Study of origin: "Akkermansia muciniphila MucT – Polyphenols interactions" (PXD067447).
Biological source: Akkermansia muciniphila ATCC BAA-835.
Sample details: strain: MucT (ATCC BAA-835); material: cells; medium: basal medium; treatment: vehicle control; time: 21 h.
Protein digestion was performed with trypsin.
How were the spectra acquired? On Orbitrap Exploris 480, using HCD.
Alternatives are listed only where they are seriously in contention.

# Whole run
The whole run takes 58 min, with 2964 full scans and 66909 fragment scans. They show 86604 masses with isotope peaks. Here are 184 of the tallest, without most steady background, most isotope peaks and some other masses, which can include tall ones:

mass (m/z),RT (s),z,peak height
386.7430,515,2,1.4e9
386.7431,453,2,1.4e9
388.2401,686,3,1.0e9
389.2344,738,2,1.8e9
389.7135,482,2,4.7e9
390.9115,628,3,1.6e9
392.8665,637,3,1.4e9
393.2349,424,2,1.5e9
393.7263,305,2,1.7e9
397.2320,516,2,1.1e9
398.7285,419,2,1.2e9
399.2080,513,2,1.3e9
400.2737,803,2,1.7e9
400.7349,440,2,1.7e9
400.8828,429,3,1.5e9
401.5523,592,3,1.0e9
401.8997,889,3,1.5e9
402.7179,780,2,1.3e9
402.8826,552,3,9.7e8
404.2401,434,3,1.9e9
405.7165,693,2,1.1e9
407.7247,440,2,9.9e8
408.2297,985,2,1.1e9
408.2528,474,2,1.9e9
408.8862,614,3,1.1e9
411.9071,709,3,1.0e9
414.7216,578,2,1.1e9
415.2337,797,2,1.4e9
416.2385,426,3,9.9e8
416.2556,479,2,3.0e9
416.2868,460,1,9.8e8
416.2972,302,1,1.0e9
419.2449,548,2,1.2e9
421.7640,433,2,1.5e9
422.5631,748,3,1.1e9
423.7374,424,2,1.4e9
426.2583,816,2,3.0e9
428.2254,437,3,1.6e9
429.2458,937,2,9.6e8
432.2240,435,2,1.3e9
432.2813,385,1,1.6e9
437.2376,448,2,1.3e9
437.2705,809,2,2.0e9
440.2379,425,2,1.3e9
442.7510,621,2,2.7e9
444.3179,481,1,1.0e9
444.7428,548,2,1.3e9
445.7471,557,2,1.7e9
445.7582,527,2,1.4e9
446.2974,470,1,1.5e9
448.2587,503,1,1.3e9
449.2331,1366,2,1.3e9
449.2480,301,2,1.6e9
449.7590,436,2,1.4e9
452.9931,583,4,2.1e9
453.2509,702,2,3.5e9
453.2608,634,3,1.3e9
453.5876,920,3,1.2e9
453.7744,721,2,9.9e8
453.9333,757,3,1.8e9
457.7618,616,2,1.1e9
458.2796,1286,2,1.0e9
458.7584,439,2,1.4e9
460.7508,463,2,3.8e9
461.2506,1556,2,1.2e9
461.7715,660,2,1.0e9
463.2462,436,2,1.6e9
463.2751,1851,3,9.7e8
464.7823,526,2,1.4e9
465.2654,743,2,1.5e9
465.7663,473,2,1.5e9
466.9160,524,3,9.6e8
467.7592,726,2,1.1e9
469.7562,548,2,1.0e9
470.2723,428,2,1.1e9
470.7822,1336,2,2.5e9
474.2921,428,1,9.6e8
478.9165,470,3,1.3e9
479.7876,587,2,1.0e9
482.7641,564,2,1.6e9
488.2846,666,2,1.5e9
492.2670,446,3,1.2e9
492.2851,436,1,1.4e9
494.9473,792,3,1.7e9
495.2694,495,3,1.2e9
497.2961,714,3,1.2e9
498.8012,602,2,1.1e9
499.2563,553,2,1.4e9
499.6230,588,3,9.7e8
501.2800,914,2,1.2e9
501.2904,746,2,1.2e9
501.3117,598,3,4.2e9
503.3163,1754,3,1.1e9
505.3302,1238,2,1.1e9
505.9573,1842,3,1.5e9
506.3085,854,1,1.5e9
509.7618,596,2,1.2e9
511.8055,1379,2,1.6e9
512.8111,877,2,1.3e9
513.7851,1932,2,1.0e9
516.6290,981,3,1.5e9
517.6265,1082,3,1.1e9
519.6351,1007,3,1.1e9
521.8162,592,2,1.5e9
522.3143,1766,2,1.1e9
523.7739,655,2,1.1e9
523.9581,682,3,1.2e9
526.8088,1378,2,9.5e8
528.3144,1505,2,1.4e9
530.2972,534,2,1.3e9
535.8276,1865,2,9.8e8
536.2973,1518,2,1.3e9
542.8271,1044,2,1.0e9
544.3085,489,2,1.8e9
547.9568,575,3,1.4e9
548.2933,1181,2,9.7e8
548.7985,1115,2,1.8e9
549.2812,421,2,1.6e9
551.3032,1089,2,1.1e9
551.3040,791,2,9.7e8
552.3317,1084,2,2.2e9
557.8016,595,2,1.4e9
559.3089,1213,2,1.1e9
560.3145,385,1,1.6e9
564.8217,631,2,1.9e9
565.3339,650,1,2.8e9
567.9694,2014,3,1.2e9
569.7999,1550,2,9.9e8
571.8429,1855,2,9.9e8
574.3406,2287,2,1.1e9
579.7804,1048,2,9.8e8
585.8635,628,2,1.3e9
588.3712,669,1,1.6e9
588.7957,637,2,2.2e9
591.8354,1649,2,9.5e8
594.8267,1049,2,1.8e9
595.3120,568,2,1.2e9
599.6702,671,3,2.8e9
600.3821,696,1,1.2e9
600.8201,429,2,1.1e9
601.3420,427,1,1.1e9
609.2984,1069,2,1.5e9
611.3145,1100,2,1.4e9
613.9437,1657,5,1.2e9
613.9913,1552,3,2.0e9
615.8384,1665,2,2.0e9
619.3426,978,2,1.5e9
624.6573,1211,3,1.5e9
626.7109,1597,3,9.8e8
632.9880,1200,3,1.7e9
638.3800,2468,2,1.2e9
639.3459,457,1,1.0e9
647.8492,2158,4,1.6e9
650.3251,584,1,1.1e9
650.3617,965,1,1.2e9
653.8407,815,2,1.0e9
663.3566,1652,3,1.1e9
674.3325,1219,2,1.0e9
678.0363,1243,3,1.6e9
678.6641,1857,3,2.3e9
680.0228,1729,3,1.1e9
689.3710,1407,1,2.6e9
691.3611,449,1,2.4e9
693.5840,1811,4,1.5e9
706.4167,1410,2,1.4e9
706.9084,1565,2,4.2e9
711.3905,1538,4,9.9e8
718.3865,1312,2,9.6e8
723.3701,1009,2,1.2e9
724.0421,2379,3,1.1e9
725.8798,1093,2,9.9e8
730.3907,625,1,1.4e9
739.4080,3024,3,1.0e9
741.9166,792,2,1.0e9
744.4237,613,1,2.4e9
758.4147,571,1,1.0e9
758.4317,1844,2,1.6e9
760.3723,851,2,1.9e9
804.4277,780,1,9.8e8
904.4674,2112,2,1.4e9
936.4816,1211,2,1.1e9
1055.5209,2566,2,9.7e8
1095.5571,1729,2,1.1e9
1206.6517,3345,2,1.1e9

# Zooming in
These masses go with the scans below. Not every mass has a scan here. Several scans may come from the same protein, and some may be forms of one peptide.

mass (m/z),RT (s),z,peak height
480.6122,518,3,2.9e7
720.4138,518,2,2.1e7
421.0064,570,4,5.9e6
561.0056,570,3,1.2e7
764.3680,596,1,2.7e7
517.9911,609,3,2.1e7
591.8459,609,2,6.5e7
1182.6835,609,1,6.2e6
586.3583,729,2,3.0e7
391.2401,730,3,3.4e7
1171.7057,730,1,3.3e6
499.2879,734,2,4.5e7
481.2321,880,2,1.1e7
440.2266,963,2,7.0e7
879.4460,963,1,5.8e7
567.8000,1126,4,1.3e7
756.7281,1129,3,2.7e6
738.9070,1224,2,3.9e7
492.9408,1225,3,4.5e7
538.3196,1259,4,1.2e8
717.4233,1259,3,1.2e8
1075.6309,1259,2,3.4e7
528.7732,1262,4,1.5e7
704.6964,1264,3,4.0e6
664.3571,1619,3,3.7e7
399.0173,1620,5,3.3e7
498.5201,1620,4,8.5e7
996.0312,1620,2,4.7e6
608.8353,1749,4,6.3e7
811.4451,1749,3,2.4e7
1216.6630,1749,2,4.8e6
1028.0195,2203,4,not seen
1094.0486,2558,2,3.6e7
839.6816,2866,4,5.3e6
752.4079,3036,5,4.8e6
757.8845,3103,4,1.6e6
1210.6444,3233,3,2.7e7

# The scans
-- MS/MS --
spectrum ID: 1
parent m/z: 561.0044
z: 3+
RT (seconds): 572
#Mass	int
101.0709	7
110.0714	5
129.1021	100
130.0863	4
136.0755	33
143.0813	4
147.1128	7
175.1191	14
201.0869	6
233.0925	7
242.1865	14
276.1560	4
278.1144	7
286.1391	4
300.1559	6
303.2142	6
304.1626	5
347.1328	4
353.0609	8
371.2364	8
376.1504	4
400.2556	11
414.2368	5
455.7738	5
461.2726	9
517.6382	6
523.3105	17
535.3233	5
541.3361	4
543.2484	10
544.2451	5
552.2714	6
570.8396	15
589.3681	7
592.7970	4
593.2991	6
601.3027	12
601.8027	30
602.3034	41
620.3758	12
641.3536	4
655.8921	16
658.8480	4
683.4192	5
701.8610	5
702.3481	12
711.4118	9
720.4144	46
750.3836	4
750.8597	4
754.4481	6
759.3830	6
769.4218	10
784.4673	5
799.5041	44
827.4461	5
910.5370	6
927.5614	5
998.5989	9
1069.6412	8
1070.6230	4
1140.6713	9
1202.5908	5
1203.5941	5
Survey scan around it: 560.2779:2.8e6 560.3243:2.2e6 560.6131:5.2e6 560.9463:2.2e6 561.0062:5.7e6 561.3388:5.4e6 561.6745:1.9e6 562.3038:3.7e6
Call: LKEAVAAAQPLKGKEK [high, 99%]
Protein: Thioredoxin domain (Amuc_1841, B2UN47)
Fragment ions:
101.07 imm. Q
129.10 y1-18
130.09 y1-17
147.11 y1
242.19 b2
276.16 y2
300.16 internal EAV
400.26 y7^2
455.77 y8-17^2
461.27 y4
523.31 y15^3
535.32 y10^2
541.34 b5
570.84 y11^2
589.37 y5
620.38 y12^2
655.89 y13^2
711.41 y14-18^2
720.41 y14^2
754.45 b8
784.47 y15^2
799.50 y7
910.54 y8-17
927.56 y8
998.60 y9
1069.64 y10
1140.67 y11

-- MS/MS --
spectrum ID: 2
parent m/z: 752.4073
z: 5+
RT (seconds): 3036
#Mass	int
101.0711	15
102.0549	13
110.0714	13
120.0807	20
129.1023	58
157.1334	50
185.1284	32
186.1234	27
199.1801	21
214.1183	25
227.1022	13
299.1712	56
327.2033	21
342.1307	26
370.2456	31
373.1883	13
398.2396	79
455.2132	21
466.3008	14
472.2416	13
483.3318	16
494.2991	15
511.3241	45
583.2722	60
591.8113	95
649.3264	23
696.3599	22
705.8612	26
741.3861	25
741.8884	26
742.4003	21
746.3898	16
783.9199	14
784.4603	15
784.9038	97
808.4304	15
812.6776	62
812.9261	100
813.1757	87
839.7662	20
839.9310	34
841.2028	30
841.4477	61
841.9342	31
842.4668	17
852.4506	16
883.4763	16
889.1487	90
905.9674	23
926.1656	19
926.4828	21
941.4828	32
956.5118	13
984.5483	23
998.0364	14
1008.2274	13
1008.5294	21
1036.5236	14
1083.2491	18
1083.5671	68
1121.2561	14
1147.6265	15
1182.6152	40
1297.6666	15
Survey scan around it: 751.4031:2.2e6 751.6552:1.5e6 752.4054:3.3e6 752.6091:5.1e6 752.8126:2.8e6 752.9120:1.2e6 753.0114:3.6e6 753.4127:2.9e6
Call: ALNVLPEDLQPFQKGLIAEISALDPEDKYGFAKK [fairly high, 90%]
Protein: Thioredoxin domain (Amuc_1841, B2UN47)
Fragment ions:
101.07 imm. Q
102.05 imm. E
120.08 imm. F
129.10 y1-18
157.13 a2
185.13 b2
186.12 internal KG
214.12 internal NV
227.10 internal PE
299.17 b3
327.20 internal LNV
342.13 internal PED
370.25 a4
373.19 internal QPF
398.24 b4
455.21 internal LPED
483.33 a5
494.30 b5-17
511.32 b5
583.27 internal PEDLQ
591.81 y10^2
649.33 y11^2
705.86 y12^2
741.39 y13^2
741.89 y13^2+i
784.90 y14^2
841.45 y15^2
852.45 b8
889.15 y24^3
905.97 y16^2
941.48 y17^2
956.51 y8
998.04 y18^2
1083.25 y29^3
1182.62 y10

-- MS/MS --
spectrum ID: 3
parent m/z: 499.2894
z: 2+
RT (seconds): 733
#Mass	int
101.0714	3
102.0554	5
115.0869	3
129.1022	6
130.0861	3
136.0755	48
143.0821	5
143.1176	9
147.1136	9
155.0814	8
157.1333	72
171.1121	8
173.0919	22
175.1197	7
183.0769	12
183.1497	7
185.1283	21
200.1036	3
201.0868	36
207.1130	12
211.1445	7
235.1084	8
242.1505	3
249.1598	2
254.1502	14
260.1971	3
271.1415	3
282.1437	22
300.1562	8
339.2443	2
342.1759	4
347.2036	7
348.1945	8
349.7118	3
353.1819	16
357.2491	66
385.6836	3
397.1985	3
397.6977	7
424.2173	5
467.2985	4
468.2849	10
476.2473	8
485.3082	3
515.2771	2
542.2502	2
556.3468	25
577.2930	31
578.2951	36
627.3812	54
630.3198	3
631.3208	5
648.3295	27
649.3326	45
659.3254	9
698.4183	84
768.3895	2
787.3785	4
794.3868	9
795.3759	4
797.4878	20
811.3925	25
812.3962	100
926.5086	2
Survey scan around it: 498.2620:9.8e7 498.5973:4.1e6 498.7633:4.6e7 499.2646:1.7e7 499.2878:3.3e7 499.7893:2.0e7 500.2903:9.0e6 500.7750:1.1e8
Call: EAVAAAQPLK [high, 99%]
Protein: Thioredoxin domain (Amuc_1841, B2UN47)
Fragment ions:
101.07 imm. Q
102.06 a1
115.09 internal AA-28
129.10 y1-18
130.09 y1-17
143.08 internal AA
143.12 internal AV-28
147.11 y1
171.11 internal AV
173.09 a2
183.08 b2-18
183.15 internal PL-28
200.10 internal AQ
201.09 b2
211.14 internal PL
242.15 internal AVA
260.20 y2
271.14 internal AAQ
282.14 b3-18
300.16 b3
342.18 internal AAAQ
349.71 y7^2
353.18 b4-18
357.25 y3
424.22 b5-18
467.30 y4-18
468.28 y4-17
485.31 y4
556.35 y5
627.38 y6
698.42 y7
797.49 y8
Another precursor seems to contribute: AIYATETAR/2 at m/z 498.26, with y1 175.12, b2 185.13, y3 347.20, b3 348.19, y4 476.25, y5 577.29, y6 648.33, y7 811.39

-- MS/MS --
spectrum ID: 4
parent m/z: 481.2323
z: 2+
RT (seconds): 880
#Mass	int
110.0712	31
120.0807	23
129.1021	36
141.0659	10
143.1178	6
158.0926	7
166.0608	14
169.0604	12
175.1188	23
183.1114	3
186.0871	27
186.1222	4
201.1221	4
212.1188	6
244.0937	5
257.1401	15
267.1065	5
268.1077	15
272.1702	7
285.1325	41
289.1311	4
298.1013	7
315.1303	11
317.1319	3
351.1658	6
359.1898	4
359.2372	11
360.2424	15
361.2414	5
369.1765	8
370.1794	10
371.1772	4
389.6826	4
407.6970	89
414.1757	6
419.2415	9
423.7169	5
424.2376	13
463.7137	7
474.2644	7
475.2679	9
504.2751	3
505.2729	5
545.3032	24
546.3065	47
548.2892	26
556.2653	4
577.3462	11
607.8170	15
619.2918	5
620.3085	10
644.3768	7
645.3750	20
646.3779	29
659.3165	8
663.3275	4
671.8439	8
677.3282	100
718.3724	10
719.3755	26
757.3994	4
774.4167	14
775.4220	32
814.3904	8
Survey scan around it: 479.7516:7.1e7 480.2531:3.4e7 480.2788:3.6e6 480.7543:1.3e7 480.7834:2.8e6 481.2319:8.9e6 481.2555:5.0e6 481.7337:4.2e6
Call: FHEELMR [high, 99%]
Protein: Thioredoxin domain (Amuc_1841, B2UN47)
Fragment ions:
110.07 imm. H
120.08 imm. F
158.09 y1-17
175.12 y1
257.14 a2
267.11 internal HE
285.13 b2
289.13 y2-17
407.70 y6^2
414.18 b3
419.24 y3
548.29 y4
659.32 y5-18
677.33 y5
814.39 y6
Another precursor seems to contribute: ANEVADAIR/2 at m/z 479.75, with b2 186.09, b3 315.13, y3 359.24, y4 474.26, y5 545.30, y6 644.38

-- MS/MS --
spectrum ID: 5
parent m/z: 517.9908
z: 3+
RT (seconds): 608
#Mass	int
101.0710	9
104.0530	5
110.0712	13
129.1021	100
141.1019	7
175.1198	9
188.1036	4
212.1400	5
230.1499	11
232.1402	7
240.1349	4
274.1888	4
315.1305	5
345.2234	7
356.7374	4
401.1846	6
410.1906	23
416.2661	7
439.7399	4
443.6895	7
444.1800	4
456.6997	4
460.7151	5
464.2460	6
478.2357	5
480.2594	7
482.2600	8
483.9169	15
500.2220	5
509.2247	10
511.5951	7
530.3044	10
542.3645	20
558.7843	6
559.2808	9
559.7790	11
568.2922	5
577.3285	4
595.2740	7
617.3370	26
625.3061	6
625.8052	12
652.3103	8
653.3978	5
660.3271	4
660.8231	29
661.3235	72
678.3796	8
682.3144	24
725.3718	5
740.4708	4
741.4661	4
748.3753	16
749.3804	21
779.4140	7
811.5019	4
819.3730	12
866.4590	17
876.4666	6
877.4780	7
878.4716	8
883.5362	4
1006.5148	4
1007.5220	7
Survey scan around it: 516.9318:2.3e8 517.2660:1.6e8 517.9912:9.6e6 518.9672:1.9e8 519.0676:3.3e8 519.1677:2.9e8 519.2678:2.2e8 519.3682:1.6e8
Call: KLKEAVAAAQPLKGK [fairly high, 90%]
Protein: Thioredoxin domain (Amuc_1841, B2UN47)
Fragment ions:
101.07 imm. Q
129.10 y1-18
542.36 y5
653.40 y6-17
740.47 b7
741.47 y7
811.50 b8
883.54 y9
Another precursor seems to contribute: TKADQEKMSNALGR/3 at m/z 516.93, with y1 175.12, b2 230.15, y2 232.14, y3 345.22, y5 530.30, y6 617.34, y7 748.38, y8 876.47

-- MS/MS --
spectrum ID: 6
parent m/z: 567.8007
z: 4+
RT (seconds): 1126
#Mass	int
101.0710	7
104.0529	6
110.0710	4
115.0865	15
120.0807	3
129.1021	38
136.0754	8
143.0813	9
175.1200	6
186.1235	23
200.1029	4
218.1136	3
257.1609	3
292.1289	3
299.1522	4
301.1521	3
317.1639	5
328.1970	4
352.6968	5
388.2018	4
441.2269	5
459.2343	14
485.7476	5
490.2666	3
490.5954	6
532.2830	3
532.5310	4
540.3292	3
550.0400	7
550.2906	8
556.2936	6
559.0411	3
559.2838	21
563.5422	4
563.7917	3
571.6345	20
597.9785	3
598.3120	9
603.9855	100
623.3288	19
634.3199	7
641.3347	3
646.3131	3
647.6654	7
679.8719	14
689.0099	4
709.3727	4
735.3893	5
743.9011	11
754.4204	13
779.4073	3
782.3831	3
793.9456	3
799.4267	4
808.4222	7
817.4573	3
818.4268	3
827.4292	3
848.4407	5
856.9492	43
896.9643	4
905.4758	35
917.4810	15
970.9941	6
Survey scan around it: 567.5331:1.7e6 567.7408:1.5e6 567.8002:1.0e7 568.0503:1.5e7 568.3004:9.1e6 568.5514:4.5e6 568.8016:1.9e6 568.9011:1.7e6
Call: AAGKMPPEQLKFHEELMRR [high, 99%]
Protein: Thioredoxin domain (Amuc_1841, B2UN47)
Fragment ions:
101.07 imm. Q
104.05 imm. M
110.07 imm. H
115.09 a2
120.08 imm. F
143.08 b2
175.12 y1
186.12 internal GK
200.10 b3
257.16 internal AGK
317.16 internal GKM
328.20 b4
352.70 y5^2
388.20 internal AGKM
441.23 b5-18
459.23 b5
485.75 y7^2
532.28 y17^4
532.53 y17^4+i
550.04 y18^4
550.29 y18^4+i
556.29 b6
559.28 y8^2
563.54 precursor-17^4
563.79 precursor-17^4+i
571.63 y13^3
603.99 y14^3
623.33 y9^2
641.33 b12-17^2
647.67 y15^3
679.87 y10^2
709.37 y17^3
735.39 y11-17^2
743.90 y11^2
782.38 b8
808.42 y12^2
848.44 y13-17^2
856.95 y13^2
896.96 y14-17^2
905.48 y14^2
970.99 y15^2

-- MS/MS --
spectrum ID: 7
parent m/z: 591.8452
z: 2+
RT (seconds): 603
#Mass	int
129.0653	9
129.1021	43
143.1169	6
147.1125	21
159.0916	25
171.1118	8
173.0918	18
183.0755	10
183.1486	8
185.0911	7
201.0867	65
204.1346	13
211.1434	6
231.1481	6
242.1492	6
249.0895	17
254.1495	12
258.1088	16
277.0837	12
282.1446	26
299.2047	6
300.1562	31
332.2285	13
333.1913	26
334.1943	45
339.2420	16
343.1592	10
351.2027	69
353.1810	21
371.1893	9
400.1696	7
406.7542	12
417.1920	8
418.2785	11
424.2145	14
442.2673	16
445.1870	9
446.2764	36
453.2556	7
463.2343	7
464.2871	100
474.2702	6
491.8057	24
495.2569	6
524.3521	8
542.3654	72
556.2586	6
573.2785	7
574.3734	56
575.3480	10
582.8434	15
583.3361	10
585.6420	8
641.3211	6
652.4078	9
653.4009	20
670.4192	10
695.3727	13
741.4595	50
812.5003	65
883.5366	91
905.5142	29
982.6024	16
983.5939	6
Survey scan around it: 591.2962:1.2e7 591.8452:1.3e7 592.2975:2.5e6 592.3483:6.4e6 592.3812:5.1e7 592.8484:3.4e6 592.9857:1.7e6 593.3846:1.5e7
Relative to scan 3, the neutral mass is about 185.11 Da heavier. Recurring here: that scan's b2, b3 and y1. Moved by the same mass: that scan's y3 to 542.37 (y5 here), y4 to 670.42 (y6 here), y5 to 741.46 (y7 here), y6 to 812.50 (y8 here), y7 to 883.54 (y9 here).
Call: EAVAAAQPLKGK [high, 99%]
Protein: Thioredoxin domain (Amuc_1841, B2UN47)
Fragment ions:
129.10 y1-18
143.12 internal AV-28
147.11 y1
171.11 internal AV
173.09 a2
183.08 b2-18
183.15 internal PL-28
201.09 b2
204.13 y2
211.14 internal PL
242.15 internal AVA
282.14 b3-18
299.20 internal LKG
300.16 b3
332.23 y3
353.18 b4-18
371.19 b4
406.75 y8^2
424.21 b5-18
442.27 y9^2
491.81 y10^2
495.26 b6-18
542.37 y5
582.84 precursor-18^2
583.34 precursor-17^2
641.32 b7
653.40 y6-17
670.42 y6
741.46 y7
812.50 y8
883.54 y9
982.60 y10

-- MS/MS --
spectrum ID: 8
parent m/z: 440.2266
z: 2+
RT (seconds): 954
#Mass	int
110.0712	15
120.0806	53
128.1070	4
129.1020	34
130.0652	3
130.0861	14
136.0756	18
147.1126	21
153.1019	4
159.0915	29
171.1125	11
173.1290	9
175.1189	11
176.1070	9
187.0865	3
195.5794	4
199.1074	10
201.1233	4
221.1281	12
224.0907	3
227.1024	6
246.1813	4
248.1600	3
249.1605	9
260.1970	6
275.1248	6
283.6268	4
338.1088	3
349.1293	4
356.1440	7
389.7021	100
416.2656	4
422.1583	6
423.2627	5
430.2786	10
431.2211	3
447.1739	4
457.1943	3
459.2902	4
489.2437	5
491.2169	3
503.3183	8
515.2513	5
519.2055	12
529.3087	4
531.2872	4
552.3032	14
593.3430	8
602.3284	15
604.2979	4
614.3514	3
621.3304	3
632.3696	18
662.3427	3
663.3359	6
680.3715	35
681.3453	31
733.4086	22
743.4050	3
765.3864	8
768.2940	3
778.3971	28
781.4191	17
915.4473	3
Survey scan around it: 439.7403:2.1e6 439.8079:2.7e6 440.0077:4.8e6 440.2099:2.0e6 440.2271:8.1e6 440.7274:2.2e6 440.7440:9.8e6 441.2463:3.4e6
Call: TPEEYLK [high, 99%]
Protein: Thioredoxin domain (Amuc_1841, B2UN47)
Fragment ions:
129.10 y1-18
130.09 y1-17
136.08 imm. Y
147.11 y1
171.11 a2
199.11 b2
260.20 y2
356.14 internal PEE
389.70 y6^2
422.16 internal EEY
423.26 y3
431.22 precursor-18^2
457.19 b4
519.21 internal PEEY
552.30 y4
663.34 y5-18
681.35 y5
778.40 y6
Another precursor seems to contribute: VTSYAALR/2 at m/z 440.75, with y1 175.12, b2 201.12, y4 430.28, y5 593.34, y6 680.37, y7 781.42

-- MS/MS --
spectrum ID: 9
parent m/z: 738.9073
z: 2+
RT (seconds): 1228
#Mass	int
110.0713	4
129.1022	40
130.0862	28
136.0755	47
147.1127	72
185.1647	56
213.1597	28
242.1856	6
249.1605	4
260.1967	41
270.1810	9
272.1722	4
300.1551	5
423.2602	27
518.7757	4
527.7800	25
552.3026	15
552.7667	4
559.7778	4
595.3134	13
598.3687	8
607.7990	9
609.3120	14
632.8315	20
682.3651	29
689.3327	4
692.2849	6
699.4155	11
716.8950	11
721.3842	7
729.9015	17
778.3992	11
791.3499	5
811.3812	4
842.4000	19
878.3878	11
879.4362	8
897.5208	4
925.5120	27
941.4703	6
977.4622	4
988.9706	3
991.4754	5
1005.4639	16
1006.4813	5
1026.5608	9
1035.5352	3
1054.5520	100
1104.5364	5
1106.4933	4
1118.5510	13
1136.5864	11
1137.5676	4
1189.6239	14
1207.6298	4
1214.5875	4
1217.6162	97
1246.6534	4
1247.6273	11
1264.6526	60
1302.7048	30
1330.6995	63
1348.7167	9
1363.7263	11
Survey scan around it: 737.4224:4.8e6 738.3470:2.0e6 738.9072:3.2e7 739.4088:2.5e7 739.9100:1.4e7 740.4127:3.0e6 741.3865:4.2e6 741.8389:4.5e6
Relative to scan 8, this peptide measures about 597.36 Da heavier. Shared peaks include scan 8's y1, y2, y3, y4 and y6. Moved by the same mass: that scan's b4 to 1054.55 (b10 here).
Call: IVGATRTPEEYLK [high, 99%]
Protein: Thioredoxin domain (Amuc_1841, B2UN47)
Fragment ions:
129.10 y1-18
130.09 y1-17
136.08 imm. Y
147.11 y1
185.16 a2
213.16 b2
242.19 a3
260.20 y2
270.18 b3
423.26 y3
518.78 b10-18^2
527.78 b10^2
552.30 y4
595.31 y10-18^2
598.37 b6
609.31 b11^2
632.83 y11^2
682.37 y12^2
699.42 b7
729.90 precursor-18^2
778.40 y6
897.52 a9
925.51 b9
1026.56 a10
1054.55 b10
1136.59 y9
1189.62 y10-18
1207.63 y10
1217.62 b11
1246.65 y11-18
1247.63 y11-17
1264.65 y11
1302.70 a12
1330.70 b12
1363.73 y12

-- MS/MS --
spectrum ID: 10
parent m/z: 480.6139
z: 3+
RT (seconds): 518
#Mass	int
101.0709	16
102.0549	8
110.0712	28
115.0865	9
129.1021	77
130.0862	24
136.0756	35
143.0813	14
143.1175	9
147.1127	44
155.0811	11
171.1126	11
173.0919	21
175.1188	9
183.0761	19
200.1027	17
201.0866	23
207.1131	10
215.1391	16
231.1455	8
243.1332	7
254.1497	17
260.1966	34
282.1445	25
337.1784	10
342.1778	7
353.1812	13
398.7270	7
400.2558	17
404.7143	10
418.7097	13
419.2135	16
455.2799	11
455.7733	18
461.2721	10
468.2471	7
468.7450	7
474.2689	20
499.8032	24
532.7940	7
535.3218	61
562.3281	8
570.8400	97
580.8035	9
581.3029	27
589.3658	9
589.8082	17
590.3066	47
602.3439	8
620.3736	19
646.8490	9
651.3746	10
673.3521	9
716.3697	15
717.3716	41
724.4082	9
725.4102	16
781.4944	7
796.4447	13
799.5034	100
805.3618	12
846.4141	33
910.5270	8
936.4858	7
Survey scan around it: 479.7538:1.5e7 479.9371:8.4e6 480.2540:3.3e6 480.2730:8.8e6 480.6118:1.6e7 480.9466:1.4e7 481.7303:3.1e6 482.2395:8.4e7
Relative to scan 1, the neutral mass is about 241.17 Da lighter. Recurring here: scan 1's y1, y4, y5, y7, y7^2, y10^2, y11^2 and y12^2.
Call: EAVAAAQPLKGKEK [high, 99%]
Protein: Thioredoxin domain (Amuc_1841, B2UN47)
Fragment ions:
101.07 imm. Q
102.05 a1
115.09 internal AA-28
129.10 y1-18
130.09 y1-17
143.08 internal AA
143.12 internal AV-28
147.11 y1
171.11 internal AV
173.09 a2
183.08 b2-18
200.10 internal AQ
201.09 b2
282.14 b3-18
342.18 internal AAAQ
353.18 b4-18
400.26 y7^2
455.28 y8-18^2
455.77 y8-17^2
461.27 y4
499.80 y9^2
535.32 y10^2
562.33 y11-17^2
570.84 y11^2
589.37 y5
620.37 y12^2
781.49 y7-18
799.50 y7
910.53 y8-17

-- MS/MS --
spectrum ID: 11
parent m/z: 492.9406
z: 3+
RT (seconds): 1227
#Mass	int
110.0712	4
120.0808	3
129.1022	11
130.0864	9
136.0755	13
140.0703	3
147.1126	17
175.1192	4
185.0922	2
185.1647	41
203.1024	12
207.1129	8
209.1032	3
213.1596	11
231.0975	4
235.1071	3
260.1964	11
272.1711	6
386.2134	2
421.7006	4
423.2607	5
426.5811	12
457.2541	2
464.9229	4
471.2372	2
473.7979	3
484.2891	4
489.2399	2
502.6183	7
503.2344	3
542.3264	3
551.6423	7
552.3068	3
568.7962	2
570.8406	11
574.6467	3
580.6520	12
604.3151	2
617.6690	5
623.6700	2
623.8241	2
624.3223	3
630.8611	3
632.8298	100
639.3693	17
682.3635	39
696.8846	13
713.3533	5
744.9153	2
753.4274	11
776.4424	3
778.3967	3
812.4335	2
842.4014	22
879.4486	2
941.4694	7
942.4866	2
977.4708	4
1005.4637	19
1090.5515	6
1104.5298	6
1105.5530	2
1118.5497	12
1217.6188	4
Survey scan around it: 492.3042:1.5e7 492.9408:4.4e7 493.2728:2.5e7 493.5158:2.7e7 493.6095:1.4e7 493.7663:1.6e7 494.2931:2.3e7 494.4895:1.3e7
Same neutral mass as scan 9, in a different charge state and at about the same time. The peaks in common include scan 9's b11, y1, y2, y3, y4, y6, y11^2 and y12^2.
Call: IVGATRTPEEYLK [high, 99%]
Protein: Thioredoxin domain (Amuc_1841, B2UN47)
Fragment ions:
129.10 y1-18
130.09 y1-17
136.08 imm. Y
147.11 y1
185.16 a2
213.16 b2
260.20 y2
386.21 internal GATR
423.26 y3
552.31 y4
568.80 y9^2
604.32 y10^2
623.82 y11-18^2
624.32 y11-17^2
632.83 y11^2
682.36 y12^2
778.40 y6
879.45 y7
1217.62 b11

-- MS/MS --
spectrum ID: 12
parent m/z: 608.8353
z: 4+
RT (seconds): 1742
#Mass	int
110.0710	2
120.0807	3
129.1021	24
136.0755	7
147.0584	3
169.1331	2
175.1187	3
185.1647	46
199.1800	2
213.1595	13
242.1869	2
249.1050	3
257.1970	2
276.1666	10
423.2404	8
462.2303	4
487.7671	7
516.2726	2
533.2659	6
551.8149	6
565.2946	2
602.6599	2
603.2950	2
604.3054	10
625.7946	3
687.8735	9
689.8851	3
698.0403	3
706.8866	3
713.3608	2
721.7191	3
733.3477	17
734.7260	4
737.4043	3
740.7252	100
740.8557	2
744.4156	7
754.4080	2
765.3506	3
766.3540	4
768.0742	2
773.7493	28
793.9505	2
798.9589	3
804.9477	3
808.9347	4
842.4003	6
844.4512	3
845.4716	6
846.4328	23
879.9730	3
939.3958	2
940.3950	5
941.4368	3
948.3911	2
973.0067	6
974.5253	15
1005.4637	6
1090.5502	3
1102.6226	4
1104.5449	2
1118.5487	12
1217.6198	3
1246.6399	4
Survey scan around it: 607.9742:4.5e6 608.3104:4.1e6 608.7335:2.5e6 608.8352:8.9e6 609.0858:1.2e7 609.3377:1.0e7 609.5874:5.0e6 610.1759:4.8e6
Against scan 9, the neutral mass is about 955.51 Da heavier. The peaks in common include scan 9's b2 and b11. Shifted by that mass: scan 9's y1 to 1102.62 (y10 here).
Call: IVGATRTPEEYLKKLEAAGETR [high, 99%]
Protein: Thioredoxin domain (Amuc_1841, B2UN47)
Fragment ions:
136.08 imm. Y
175.12 y1
185.16 a2
213.16 b2
242.19 a3
257.20 internal KK
276.17 y2
462.23 y4
487.77 y9^2
533.27 y5
551.81 y10^2
604.31 y6
689.89 y12^2
698.04 y18^3
721.72 y19^3
733.35 y7
740.73 y20^3
754.41 y13^2
773.75 y21^3
793.95 b14^2
846.43 y8
974.53 y9
1102.62 y10
1217.62 b11

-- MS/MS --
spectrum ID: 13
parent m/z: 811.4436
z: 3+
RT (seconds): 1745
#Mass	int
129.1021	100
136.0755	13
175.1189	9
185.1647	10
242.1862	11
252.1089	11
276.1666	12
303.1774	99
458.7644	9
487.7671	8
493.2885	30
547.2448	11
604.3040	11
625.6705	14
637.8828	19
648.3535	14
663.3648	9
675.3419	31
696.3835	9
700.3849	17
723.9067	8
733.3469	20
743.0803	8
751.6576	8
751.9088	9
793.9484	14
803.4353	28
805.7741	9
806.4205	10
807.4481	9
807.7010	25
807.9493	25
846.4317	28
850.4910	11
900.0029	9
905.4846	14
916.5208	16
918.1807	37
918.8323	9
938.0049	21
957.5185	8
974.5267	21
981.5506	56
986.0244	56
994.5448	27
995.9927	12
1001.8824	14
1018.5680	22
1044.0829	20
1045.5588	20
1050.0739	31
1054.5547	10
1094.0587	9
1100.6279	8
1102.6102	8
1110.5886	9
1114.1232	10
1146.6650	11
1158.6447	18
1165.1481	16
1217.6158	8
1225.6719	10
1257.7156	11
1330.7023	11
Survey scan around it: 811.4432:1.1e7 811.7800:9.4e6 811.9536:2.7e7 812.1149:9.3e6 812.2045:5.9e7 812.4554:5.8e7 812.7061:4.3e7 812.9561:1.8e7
The same neutral mass as scan 12, at another charge and at about the same time. Recurring here: scan 12's b14^2, y1, y2, y6, y7, y8, y9 and y9^2.
Call: IVGATRTPEEYLKKLEAAGETR [fairly high, 90%]
Protein: Thioredoxin domain (Amuc_1841, B2UN47)
Fragment ions:
136.08 imm. Y
175.12 y1
185.16 a2
242.19 a3
276.17 y2
487.77 y9^2
604.30 y6
733.35 y7
793.95 b14^2
805.77 precursor-17^3
846.43 y8
850.49 b15^2
974.53 y9
1054.55 b10
1110.59 y20^2
1217.62 b11
1330.70 b12

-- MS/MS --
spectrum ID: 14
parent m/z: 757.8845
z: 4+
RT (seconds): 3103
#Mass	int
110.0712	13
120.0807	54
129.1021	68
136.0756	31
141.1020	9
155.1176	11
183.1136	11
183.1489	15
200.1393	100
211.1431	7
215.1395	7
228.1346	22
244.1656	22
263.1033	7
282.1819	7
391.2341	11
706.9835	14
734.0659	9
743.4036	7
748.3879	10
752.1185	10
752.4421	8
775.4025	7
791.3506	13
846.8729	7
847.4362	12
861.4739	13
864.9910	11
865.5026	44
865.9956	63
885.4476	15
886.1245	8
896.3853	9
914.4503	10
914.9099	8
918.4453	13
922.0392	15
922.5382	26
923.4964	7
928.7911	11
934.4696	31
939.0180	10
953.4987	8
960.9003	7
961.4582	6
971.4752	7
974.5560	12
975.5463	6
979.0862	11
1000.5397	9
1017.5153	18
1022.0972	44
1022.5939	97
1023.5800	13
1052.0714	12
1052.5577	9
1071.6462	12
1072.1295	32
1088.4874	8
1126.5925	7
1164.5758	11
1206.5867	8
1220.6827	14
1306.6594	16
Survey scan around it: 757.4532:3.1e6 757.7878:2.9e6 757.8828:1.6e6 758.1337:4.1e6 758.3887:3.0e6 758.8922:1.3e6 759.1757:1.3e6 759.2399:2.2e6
Call: NIFDTDAFAKYAADHQFVLLELDFPK [fairly high, 90%]
Protein: Thioredoxin domain (Amuc_1841, B2UN47)
Fragment ions:
110.07 imm. H
120.08 imm. F
129.10 y1-18
136.08 imm. Y
200.14 a2
228.13 b2
244.17 y2
391.23 y3
743.40 y12^2
748.39 y6
861.47 y7
885.45 y23^3
934.47 y24^3
953.50 y16^2
974.56 y8
1126.59 y19^2
1220.68 y10

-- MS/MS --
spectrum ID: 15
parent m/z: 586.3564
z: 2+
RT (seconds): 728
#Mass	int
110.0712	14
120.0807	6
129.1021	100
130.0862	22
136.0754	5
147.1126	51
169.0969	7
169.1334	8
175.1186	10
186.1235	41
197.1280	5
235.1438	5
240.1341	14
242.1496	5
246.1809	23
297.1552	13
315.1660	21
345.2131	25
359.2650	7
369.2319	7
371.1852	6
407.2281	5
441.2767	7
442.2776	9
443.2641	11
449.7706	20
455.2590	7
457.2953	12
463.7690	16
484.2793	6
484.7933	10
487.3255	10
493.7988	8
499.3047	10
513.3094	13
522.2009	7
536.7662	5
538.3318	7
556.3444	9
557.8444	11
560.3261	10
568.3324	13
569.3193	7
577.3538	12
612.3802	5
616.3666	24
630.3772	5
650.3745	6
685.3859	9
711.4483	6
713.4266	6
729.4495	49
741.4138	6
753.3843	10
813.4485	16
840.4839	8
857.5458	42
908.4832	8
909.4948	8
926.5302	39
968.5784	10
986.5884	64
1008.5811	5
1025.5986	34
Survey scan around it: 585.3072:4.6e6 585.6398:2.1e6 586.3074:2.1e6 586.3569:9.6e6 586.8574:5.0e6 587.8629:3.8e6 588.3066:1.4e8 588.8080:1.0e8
Call: GKEKLEQLVK [high, 99%]
Protein: Thioredoxin domain (Amuc_1841, B2UN47)
Fragment ions:
129.10 y1-18
130.09 y1-17
147.11 y1
169.10 b2-17
186.12 b2
242.15 internal QL
246.18 y2
297.16 b3-18
315.17 b3
359.27 y3
407.23 b7^2
443.26 b4
455.26 b8-17^2
463.77 b8^2
484.28 internal LEQL
484.79 y8-18^2
487.33 y4
493.80 y8^2
538.33 b5-18
556.34 b5
557.84 y9^2
577.35 precursor-18^2
616.37 y5
685.39 b6
729.45 y6
813.45 b7
857.55 y7
926.53 b8
968.58 y8-18
986.59 y8
1008.58 b9-17
1025.60 b9

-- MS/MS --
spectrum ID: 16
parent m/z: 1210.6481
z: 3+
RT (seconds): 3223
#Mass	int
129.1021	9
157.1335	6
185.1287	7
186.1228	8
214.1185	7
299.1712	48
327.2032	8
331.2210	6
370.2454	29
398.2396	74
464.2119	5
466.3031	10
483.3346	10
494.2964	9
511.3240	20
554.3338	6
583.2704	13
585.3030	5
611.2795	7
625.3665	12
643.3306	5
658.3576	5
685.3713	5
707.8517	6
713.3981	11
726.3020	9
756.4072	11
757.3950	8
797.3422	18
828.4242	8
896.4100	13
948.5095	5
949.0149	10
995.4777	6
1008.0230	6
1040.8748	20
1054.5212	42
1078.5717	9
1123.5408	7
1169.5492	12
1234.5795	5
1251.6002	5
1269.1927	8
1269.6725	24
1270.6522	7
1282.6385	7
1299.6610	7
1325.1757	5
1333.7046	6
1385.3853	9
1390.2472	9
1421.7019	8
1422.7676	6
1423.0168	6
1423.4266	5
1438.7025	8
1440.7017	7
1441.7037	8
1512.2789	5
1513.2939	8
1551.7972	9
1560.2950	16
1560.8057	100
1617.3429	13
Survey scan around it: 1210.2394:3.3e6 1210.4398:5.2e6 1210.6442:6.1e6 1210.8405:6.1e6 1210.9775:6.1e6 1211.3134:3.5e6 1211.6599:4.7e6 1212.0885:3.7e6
Relative to scan 2, the neutral mass is about 128.08 Da lighter. The peaks in common include that scan's b2, b3, b4 and b5. Moved by the same mass: that scan's y8 to 828.42 (y7 here), y10 to 1054.52 (y9 here).
Call: ALNVLPEDLQPFQKGLIAEISALDPEDKYGFAK [fairly high, 90%]
Protein: Thioredoxin domain (Amuc_1841, B2UN47)
Fragment ions:
129.10 y1-18
157.13 a2
185.13 b2
299.17 b3
327.20 internal LNV
370.25 a4
398.24 b4
464.21 internal DKYG
494.30 b5-17
511.32 b5
583.27 internal PEDLQ
585.30 y5
713.40 y6
828.42 y7
948.51 b9-17
1054.52 y9
1169.55 y10
1282.64 y11
1440.70 y13
1441.70 y13+i
1551.80 y28-17^2
1560.30 y28^2

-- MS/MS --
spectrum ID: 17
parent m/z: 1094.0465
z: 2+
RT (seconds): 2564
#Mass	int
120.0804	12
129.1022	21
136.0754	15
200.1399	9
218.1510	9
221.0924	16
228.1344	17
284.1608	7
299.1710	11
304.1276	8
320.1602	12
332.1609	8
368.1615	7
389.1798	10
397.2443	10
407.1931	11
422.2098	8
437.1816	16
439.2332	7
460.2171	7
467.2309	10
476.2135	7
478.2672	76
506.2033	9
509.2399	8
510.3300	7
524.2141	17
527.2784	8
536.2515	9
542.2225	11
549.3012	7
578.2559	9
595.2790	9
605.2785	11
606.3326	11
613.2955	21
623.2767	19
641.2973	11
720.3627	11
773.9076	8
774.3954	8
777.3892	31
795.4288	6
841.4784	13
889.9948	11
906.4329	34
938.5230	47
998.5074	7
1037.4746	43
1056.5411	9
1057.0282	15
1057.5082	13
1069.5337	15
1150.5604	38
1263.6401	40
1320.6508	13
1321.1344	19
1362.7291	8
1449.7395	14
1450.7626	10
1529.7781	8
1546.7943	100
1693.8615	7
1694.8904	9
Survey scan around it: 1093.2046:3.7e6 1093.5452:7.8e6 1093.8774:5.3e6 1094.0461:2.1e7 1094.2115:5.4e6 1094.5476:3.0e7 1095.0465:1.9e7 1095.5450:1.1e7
Call: YGVSSFPSVLLMEGNGAPYAK [high, 99%]
Protein: Thioredoxin domain (Amuc_1841, B2UN47)
Fragment ions:
120.08 imm. F
129.10 y1-18
136.08 imm. Y
200.14 y2-18
218.15 y2
221.09 b2
284.16 internal PSV
320.16 b3
332.16 internal SFP
389.18 b4-18
397.24 internal PSVL
407.19 b4
476.21 b5-18
478.27 y4
510.33 internal PSVLL
549.30 y5
606.33 y6
613.30 a6
623.28 b6-18
641.30 b6
720.36 y7
773.91 y15^2
777.39 y8
906.43 y9
1037.47 y10
1150.56 y11
1263.64 y12
1362.73 y13
1449.74 y14
1529.78 y15-17
1546.79 y15
1693.86 y16

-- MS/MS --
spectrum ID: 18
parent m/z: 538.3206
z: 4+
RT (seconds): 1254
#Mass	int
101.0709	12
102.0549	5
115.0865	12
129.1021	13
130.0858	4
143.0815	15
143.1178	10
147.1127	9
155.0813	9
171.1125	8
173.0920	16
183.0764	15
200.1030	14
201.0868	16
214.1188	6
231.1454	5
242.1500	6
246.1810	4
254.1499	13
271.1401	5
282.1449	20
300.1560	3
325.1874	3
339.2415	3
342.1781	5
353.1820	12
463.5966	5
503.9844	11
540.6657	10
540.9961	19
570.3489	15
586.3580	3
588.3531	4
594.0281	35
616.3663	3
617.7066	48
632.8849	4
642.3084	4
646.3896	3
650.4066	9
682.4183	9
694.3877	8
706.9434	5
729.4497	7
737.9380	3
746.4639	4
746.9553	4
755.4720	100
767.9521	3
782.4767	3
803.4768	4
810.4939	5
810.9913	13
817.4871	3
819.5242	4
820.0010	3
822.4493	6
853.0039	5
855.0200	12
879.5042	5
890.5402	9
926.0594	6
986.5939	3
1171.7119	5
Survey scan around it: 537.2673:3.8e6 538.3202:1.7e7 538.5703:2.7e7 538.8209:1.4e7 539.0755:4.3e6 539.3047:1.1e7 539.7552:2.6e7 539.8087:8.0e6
Against scan 10, this peptide measures about 710.43 Da heavier. The peaks in common include that scan's b2 and y1. Shifted by that mass, divided by the ion's charge: that scan's y4 to 1171.71 (y10 here), y7^2 to 755.47 (y13^2 here), y9^2 to 855.02 (y15^2 here), y10^2 to 890.54 (y16^2 here), y11^2 to 926.06 (y17^2 here).
Call: EAVAAAQPLKGKEKLEQLVK [high, 99%]
Protein: Thioredoxin domain (Amuc_1841, B2UN47)
Fragment ions:
101.07 imm. Q
102.05 a1
115.09 internal AA-28
129.10 y1-18
130.09 y1-17
143.08 internal AA
143.12 internal AV-28
147.11 y1
171.11 internal AV
173.09 a2
183.08 b2-18
200.10 internal AQ
201.09 b2
214.12 internal AAA
242.15 internal QL
246.18 y2
271.14 internal AAQ
282.14 b3-18
300.16 b3
339.24 internal PLK
342.18 internal AAAQ
353.18 b4-18
503.98 y13^3
570.35 y15^3
586.36 y10^2
594.03 y16^3
616.37 y5
617.71 y17^3
650.41 y11^2
706.94 y12^2
729.45 y6
746.46 y13-18^2
746.96 y13-17^2
755.47 y13^2
767.95 b15^2
810.49 y14-18^2
810.99 y14-17^2
855.02 y15^2
890.54 y16^2
926.06 y17^2
986.59 y8
1171.71 y10

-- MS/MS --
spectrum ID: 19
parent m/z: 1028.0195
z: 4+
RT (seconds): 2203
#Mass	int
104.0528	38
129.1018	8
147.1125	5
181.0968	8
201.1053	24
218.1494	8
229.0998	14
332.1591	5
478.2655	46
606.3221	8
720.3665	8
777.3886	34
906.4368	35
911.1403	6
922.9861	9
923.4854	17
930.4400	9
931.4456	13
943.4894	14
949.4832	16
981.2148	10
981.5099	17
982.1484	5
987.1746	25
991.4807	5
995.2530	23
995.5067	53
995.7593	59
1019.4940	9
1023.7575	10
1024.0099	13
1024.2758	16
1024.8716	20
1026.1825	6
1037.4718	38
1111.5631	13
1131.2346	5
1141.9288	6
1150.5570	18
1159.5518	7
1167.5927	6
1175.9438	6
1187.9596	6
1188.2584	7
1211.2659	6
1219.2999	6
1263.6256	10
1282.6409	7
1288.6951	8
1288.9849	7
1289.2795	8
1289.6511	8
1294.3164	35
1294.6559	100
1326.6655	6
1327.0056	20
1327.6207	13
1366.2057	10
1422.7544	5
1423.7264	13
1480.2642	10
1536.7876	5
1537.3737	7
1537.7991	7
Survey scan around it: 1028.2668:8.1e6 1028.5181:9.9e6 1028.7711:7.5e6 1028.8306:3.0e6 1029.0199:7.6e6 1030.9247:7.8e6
Against scan 17, this peptide measures about 1921.97 Da heavier. Shared peaks include that scan's y4, y6, y7, y8, y9, y10, y11 and y12.
Call: MPPEQLKFHEELMRRYGVSSFPSVLLMEGNGAPYAK [fairly high, 90%]
Protein: Thioredoxin domain (Amuc_1841, B2UN47)
Fragment ions:
104.05 imm. M
129.10 y1-18
147.11 y1
201.11 a2
218.15 y2
229.10 b2
332.16 internal SFP
478.27 y4
606.32 y6
720.37 y7
777.39 y8
906.44 y9
949.48 b24^3
987.17 b25^3
995.25 y35^4
995.51 y35^4+i
995.76 y35^4+2i
1023.76 precursor-17^4
1024.01 precursor-17^4+i
1024.87 b26^3
1037.47 y10
1111.56 b28^3
1150.56 y11
1211.27 b32^3
1263.63 y12
1294.32 y34^3
1294.66 y34^3+i
1326.67 y35^3
1327.01 y35^3+i
1423.73 b24^2
1480.26 b25^2
1536.79 b26^2

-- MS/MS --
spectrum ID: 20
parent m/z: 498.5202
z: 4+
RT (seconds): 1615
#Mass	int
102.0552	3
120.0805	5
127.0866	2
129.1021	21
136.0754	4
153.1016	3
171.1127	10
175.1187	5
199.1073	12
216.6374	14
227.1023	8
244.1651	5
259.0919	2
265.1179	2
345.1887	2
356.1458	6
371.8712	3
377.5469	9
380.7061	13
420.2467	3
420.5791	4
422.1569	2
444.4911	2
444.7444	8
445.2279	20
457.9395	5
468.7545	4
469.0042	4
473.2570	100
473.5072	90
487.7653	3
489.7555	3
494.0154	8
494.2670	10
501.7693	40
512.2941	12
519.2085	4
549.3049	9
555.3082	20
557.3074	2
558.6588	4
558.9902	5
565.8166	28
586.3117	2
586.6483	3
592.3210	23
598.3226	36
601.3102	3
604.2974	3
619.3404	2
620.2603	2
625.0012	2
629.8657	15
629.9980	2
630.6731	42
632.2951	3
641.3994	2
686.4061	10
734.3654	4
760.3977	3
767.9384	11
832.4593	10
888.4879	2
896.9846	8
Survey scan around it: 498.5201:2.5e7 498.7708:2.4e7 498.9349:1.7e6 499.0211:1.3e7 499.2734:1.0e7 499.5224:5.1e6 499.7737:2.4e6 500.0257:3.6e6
Call: TPEEYLKKLEAAGETRR [high, 99%]
Protein: Thioredoxin domain (Amuc_1841, B2UN47)
Fragment ions:
102.06 imm. E
136.08 imm. Y
171.11 a2
175.12 y1
199.11 b2
216.64 y3^2
227.10 internal PE
259.09 internal EE
345.19 y6^2
356.15 internal PEE
377.55 y10^3
380.71 y7^2
420.25 y11^3
420.58 y11^3+i
422.16 internal EEY
445.23 y8^2
457.94 y12^3
473.26 y16^4
473.51 y16^4+i
494.02 precursor-18^4
494.27 precursor-17^4
501.77 y9^2
512.29 y13^3
519.21 internal PEEY
555.31 y14^3
557.31 y10-17^2
565.82 y10^2
598.32 y15^3
601.31 y5-17
620.26 b5
629.87 y11^2
630.67 y16^3
632.30 internal PEEYL
686.41 y12^2
760.40 y7
767.94 y13^2
832.46 y14^2
896.98 y15^2

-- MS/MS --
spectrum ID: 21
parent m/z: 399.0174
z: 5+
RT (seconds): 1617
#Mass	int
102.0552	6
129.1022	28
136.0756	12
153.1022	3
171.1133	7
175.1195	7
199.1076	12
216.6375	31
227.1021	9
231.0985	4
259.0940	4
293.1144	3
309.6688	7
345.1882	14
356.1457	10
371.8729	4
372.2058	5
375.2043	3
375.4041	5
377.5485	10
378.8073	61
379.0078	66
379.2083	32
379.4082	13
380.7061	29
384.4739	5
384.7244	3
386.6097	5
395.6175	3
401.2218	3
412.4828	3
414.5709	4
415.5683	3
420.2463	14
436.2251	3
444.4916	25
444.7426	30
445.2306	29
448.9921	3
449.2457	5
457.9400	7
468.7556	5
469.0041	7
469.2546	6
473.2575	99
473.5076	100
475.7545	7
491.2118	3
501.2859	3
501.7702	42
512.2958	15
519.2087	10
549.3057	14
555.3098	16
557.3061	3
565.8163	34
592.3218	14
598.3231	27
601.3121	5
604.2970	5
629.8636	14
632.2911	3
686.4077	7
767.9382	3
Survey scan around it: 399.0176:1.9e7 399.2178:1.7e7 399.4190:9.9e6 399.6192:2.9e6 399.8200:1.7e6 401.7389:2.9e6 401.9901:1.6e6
The same neutral mass as scan 20, at another charge and at about the same time. Shared peaks include scan 20's y11^2, y11^3, y12^2, y12^3, y13^2, y13^3, y14^3 and y15^3.
Call: TPEEYLKKLEAAGETRR [high, 99%]
Protein: Thioredoxin domain (Amuc_1841, B2UN47)
Fragment ions:
102.06 imm. E
136.08 imm. Y
171.11 a2
175.12 y1
199.11 b2
216.64 y3^2
309.67 y5^2
345.19 y6^2
356.15 internal PEE
377.55 y10^3
378.81 y16^5
379.01 y16^5+i
379.21 y16^5+2i
379.41 y16^5+3i
380.71 y7^2
420.25 y11^3
436.23 y8-18^2
445.23 y8^2
457.94 y12^3
501.77 y9^2
512.30 y13^3
519.21 internal PEEY
555.31 y14^3
557.31 y10-17^2
565.82 y10^2
598.32 y15^3
629.86 y11^2
632.29 internal PEEYL
686.41 y12^2
767.94 y13^2

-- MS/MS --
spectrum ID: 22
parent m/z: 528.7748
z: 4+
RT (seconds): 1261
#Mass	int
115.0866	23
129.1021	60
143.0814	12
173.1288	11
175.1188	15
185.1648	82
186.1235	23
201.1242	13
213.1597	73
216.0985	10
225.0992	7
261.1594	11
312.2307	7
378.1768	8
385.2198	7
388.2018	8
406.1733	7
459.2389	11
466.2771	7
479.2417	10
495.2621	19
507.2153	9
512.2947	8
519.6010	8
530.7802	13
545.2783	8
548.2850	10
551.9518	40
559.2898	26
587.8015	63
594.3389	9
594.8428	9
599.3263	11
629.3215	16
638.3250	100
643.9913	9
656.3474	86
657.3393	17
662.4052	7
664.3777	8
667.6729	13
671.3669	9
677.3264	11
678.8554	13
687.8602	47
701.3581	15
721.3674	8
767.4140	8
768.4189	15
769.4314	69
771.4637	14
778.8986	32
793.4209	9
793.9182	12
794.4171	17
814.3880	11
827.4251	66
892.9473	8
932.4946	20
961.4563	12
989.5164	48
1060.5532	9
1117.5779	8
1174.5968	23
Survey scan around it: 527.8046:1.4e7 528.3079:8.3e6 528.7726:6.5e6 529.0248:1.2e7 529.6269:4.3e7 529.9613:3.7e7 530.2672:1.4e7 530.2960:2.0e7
Against scan 6, the neutral mass is about 156.10 Da lighter. Shared peaks include that scan's b2, b5 and y1. Moved by the same mass, divided by the ion's charge: that scan's y9^2 to 545.28 (y8^2 here), y13^2 to 778.90 (y12^2 here), y13^3 to 519.60 (y12^3 here), y14^2 to 827.43 (y13^2 here), y14^3 to 551.95 (y13^3 here).
Call: AAGKMPPEQLKFHEELMR [high, 99%]
Protein: Thioredoxin domain (Amuc_1841, B2UN47)
Fragment ions:
115.09 a2
143.08 b2
175.12 y1
388.20 internal AGKM
459.24 b5
519.60 y12^3
545.28 y8^2
548.29 y4
551.95 y13^3
638.33 y15^3
657.34 y16^3
677.33 y5
721.37 y11-18^2
778.90 y12^2
814.39 y6
827.43 y13^2
892.95 y14^2
961.46 y7
Another precursor seems to contribute: VLVTGGAGYIGSHTVR/3 at m/z 529.63, with b2 213.16, b3 312.23, y4 512.29, y5 599.33, y6 656.35, y7 769.43, y8 932.49, y9 989.52, y10 1060.55, y11 1117.58, y12 1174.60

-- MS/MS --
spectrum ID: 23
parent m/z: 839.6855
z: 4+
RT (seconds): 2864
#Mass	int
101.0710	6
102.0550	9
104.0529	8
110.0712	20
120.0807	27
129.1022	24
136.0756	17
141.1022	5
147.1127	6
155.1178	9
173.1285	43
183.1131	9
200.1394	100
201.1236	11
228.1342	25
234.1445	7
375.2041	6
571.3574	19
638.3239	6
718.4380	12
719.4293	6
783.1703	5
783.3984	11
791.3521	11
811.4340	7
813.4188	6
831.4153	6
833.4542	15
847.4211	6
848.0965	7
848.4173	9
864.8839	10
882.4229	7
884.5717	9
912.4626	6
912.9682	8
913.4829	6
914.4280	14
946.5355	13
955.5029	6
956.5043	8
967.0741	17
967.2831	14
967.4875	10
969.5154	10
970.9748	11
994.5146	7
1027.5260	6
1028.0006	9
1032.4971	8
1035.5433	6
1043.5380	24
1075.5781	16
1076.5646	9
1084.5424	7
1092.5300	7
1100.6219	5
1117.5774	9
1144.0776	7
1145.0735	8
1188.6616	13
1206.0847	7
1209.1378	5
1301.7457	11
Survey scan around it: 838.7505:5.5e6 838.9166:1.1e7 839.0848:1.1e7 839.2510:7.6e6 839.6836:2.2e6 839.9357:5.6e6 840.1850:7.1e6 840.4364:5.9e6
Compared with scan 14, the neutral mass is about 327.20 Da heavier. Shared peaks include that scan's b2. Shifted by that mass, divided by the ion's charge: scan 14's y2 to 571.36 (y6 here), y6 to 1075.58 (y10 here), y7 to 1188.66 (y11 here), y8 to 1301.75 (y12 here), y23^3 to 994.51 (y27^3 here).
Call: NIFDTDAFAKYAADHQFVLLELDFPKAAGK [fairly high, 90%]
Protein: Thioredoxin domain (Amuc_1841, B2UN47)
Fragment ions:
101.07 imm. Q
102.06 imm. E
110.07 imm. H
120.08 imm. F
129.10 y1-18
136.08 imm. Y
147.11 y1
200.14 a2
228.13 b2
375.20 b3
571.36 y6
811.43 y22^3
833.45 y8
946.54 y9
955.50 y17-18^2
994.51 y27^3
1028.00 b18^2
1035.54 y19^2
1043.54 y28^3
1075.58 y10
1084.54 b19^2
1188.66 y11
1301.75 y12

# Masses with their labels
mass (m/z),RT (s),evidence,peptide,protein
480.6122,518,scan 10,EAVAAAQPLKGKEK,Thioredoxin domain (B2UN47)
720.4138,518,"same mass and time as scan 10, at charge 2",EAVAAAQPLKGKEK,Thioredoxin domain (B2UN47)
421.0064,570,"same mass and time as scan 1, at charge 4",LKEAVAAAQPLKGKEK,Thioredoxin domain (B2UN47)
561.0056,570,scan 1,LKEAVAAAQPLKGKEK,Thioredoxin domain (B2UN47)
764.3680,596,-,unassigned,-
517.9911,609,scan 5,KLKEAVAAAQPLKGK,Thioredoxin domain (B2UN47)
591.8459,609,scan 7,EAVAAAQPLKGK,Thioredoxin domain (B2UN47)
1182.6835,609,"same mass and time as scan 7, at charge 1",EAVAAAQPLKGK,Thioredoxin domain (B2UN47)
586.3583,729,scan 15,GKEKLEQLVK,Thioredoxin domain (B2UN47)
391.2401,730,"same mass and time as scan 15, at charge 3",GKEKLEQLVK,Thioredoxin domain (B2UN47)
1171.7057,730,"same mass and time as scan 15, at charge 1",GKEKLEQLVK,Thioredoxin domain (B2UN47)
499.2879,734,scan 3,EAVAAAQPLK,Thioredoxin domain (B2UN47)
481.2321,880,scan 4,FHEELMR,Thioredoxin domain (B2UN47)
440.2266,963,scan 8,TPEEYLK,Thioredoxin domain (B2UN47)
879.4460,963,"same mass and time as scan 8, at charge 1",TPEEYLK,Thioredoxin domain (B2UN47)
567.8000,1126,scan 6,AAGKMPPEQLKFHEELMRR,Thioredoxin domain (B2UN47)
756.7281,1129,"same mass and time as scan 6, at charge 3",AAGKMPPEQLKFHEELMRR,Thioredoxin domain (B2UN47)
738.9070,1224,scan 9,IVGATRTPEEYLK,Thioredoxin domain (B2UN47)
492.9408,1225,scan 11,IVGATRTPEEYLK,Thioredoxin domain (B2UN47)
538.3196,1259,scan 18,EAVAAAQPLKGKEKLEQLVK,Thioredoxin domain (B2UN47)
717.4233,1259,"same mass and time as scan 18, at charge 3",EAVAAAQPLKGKEKLEQLVK,Thioredoxin domain (B2UN47)
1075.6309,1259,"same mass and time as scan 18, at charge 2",EAVAAAQPLKGKEKLEQLVK,Thioredoxin domain (B2UN47)
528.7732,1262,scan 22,AAGKMPPEQLKFHEELMR,Thioredoxin domain (B2UN47)
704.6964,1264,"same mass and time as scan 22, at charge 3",AAGKMPPEQLKFHEELMR,Thioredoxin domain (B2UN47)
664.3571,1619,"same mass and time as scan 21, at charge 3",TPEEYLKKLEAAGETRR,Thioredoxin domain (B2UN47)
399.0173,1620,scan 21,TPEEYLKKLEAAGETRR,Thioredoxin domain (B2UN47)
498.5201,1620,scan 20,TPEEYLKKLEAAGETRR,Thioredoxin domain (B2UN47)
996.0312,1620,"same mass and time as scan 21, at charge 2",TPEEYLKKLEAAGETRR,Thioredoxin domain (B2UN47)
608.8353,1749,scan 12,IVGATRTPEEYLKKLEAAGETR,Thioredoxin domain (B2UN47)
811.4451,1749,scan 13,IVGATRTPEEYLKKLEAAGETR,Thioredoxin domain (B2UN47)
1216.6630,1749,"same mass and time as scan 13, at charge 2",IVGATRTPEEYLKKLEAAGETR,Thioredoxin domain (B2UN47)
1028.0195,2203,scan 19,MPPEQLKFHEELMRRYGVSSFPSVLLMEGNGAPYAK,Thioredoxin domain (B2UN47)
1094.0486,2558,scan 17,YGVSSFPSVLLMEGNGAPYAK,Thioredoxin domain (B2UN47)
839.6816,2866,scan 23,NIFDTDAFAKYAADHQFVLLELDFPKAAGK,Thioredoxin domain (B2UN47)
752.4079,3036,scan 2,ALNVLPEDLQPFQKGLIAEISALDPEDKYGFAKK,Thioredoxin domain (B2UN47)
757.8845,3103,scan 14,NIFDTDAFAKYAADHQFVLLELDFPK,Thioredoxin domain (B2UN47)
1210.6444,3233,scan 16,ALNVLPEDLQPFQKGLIAEISALDPEDKYGFAK,Thioredoxin domain (B2UN47)

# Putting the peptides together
- Scans 1, 2, 3, 4, 5, 6, 7, 8, 9, 10, 11, 12, 13, 14, 15, 16, 17, 18, 19, 20, 21, 22 and 23: 20 peptides of Thioredoxin domain (Amuc_1841, B2UN47). These scans cover residues 63-208 of its 314 residues.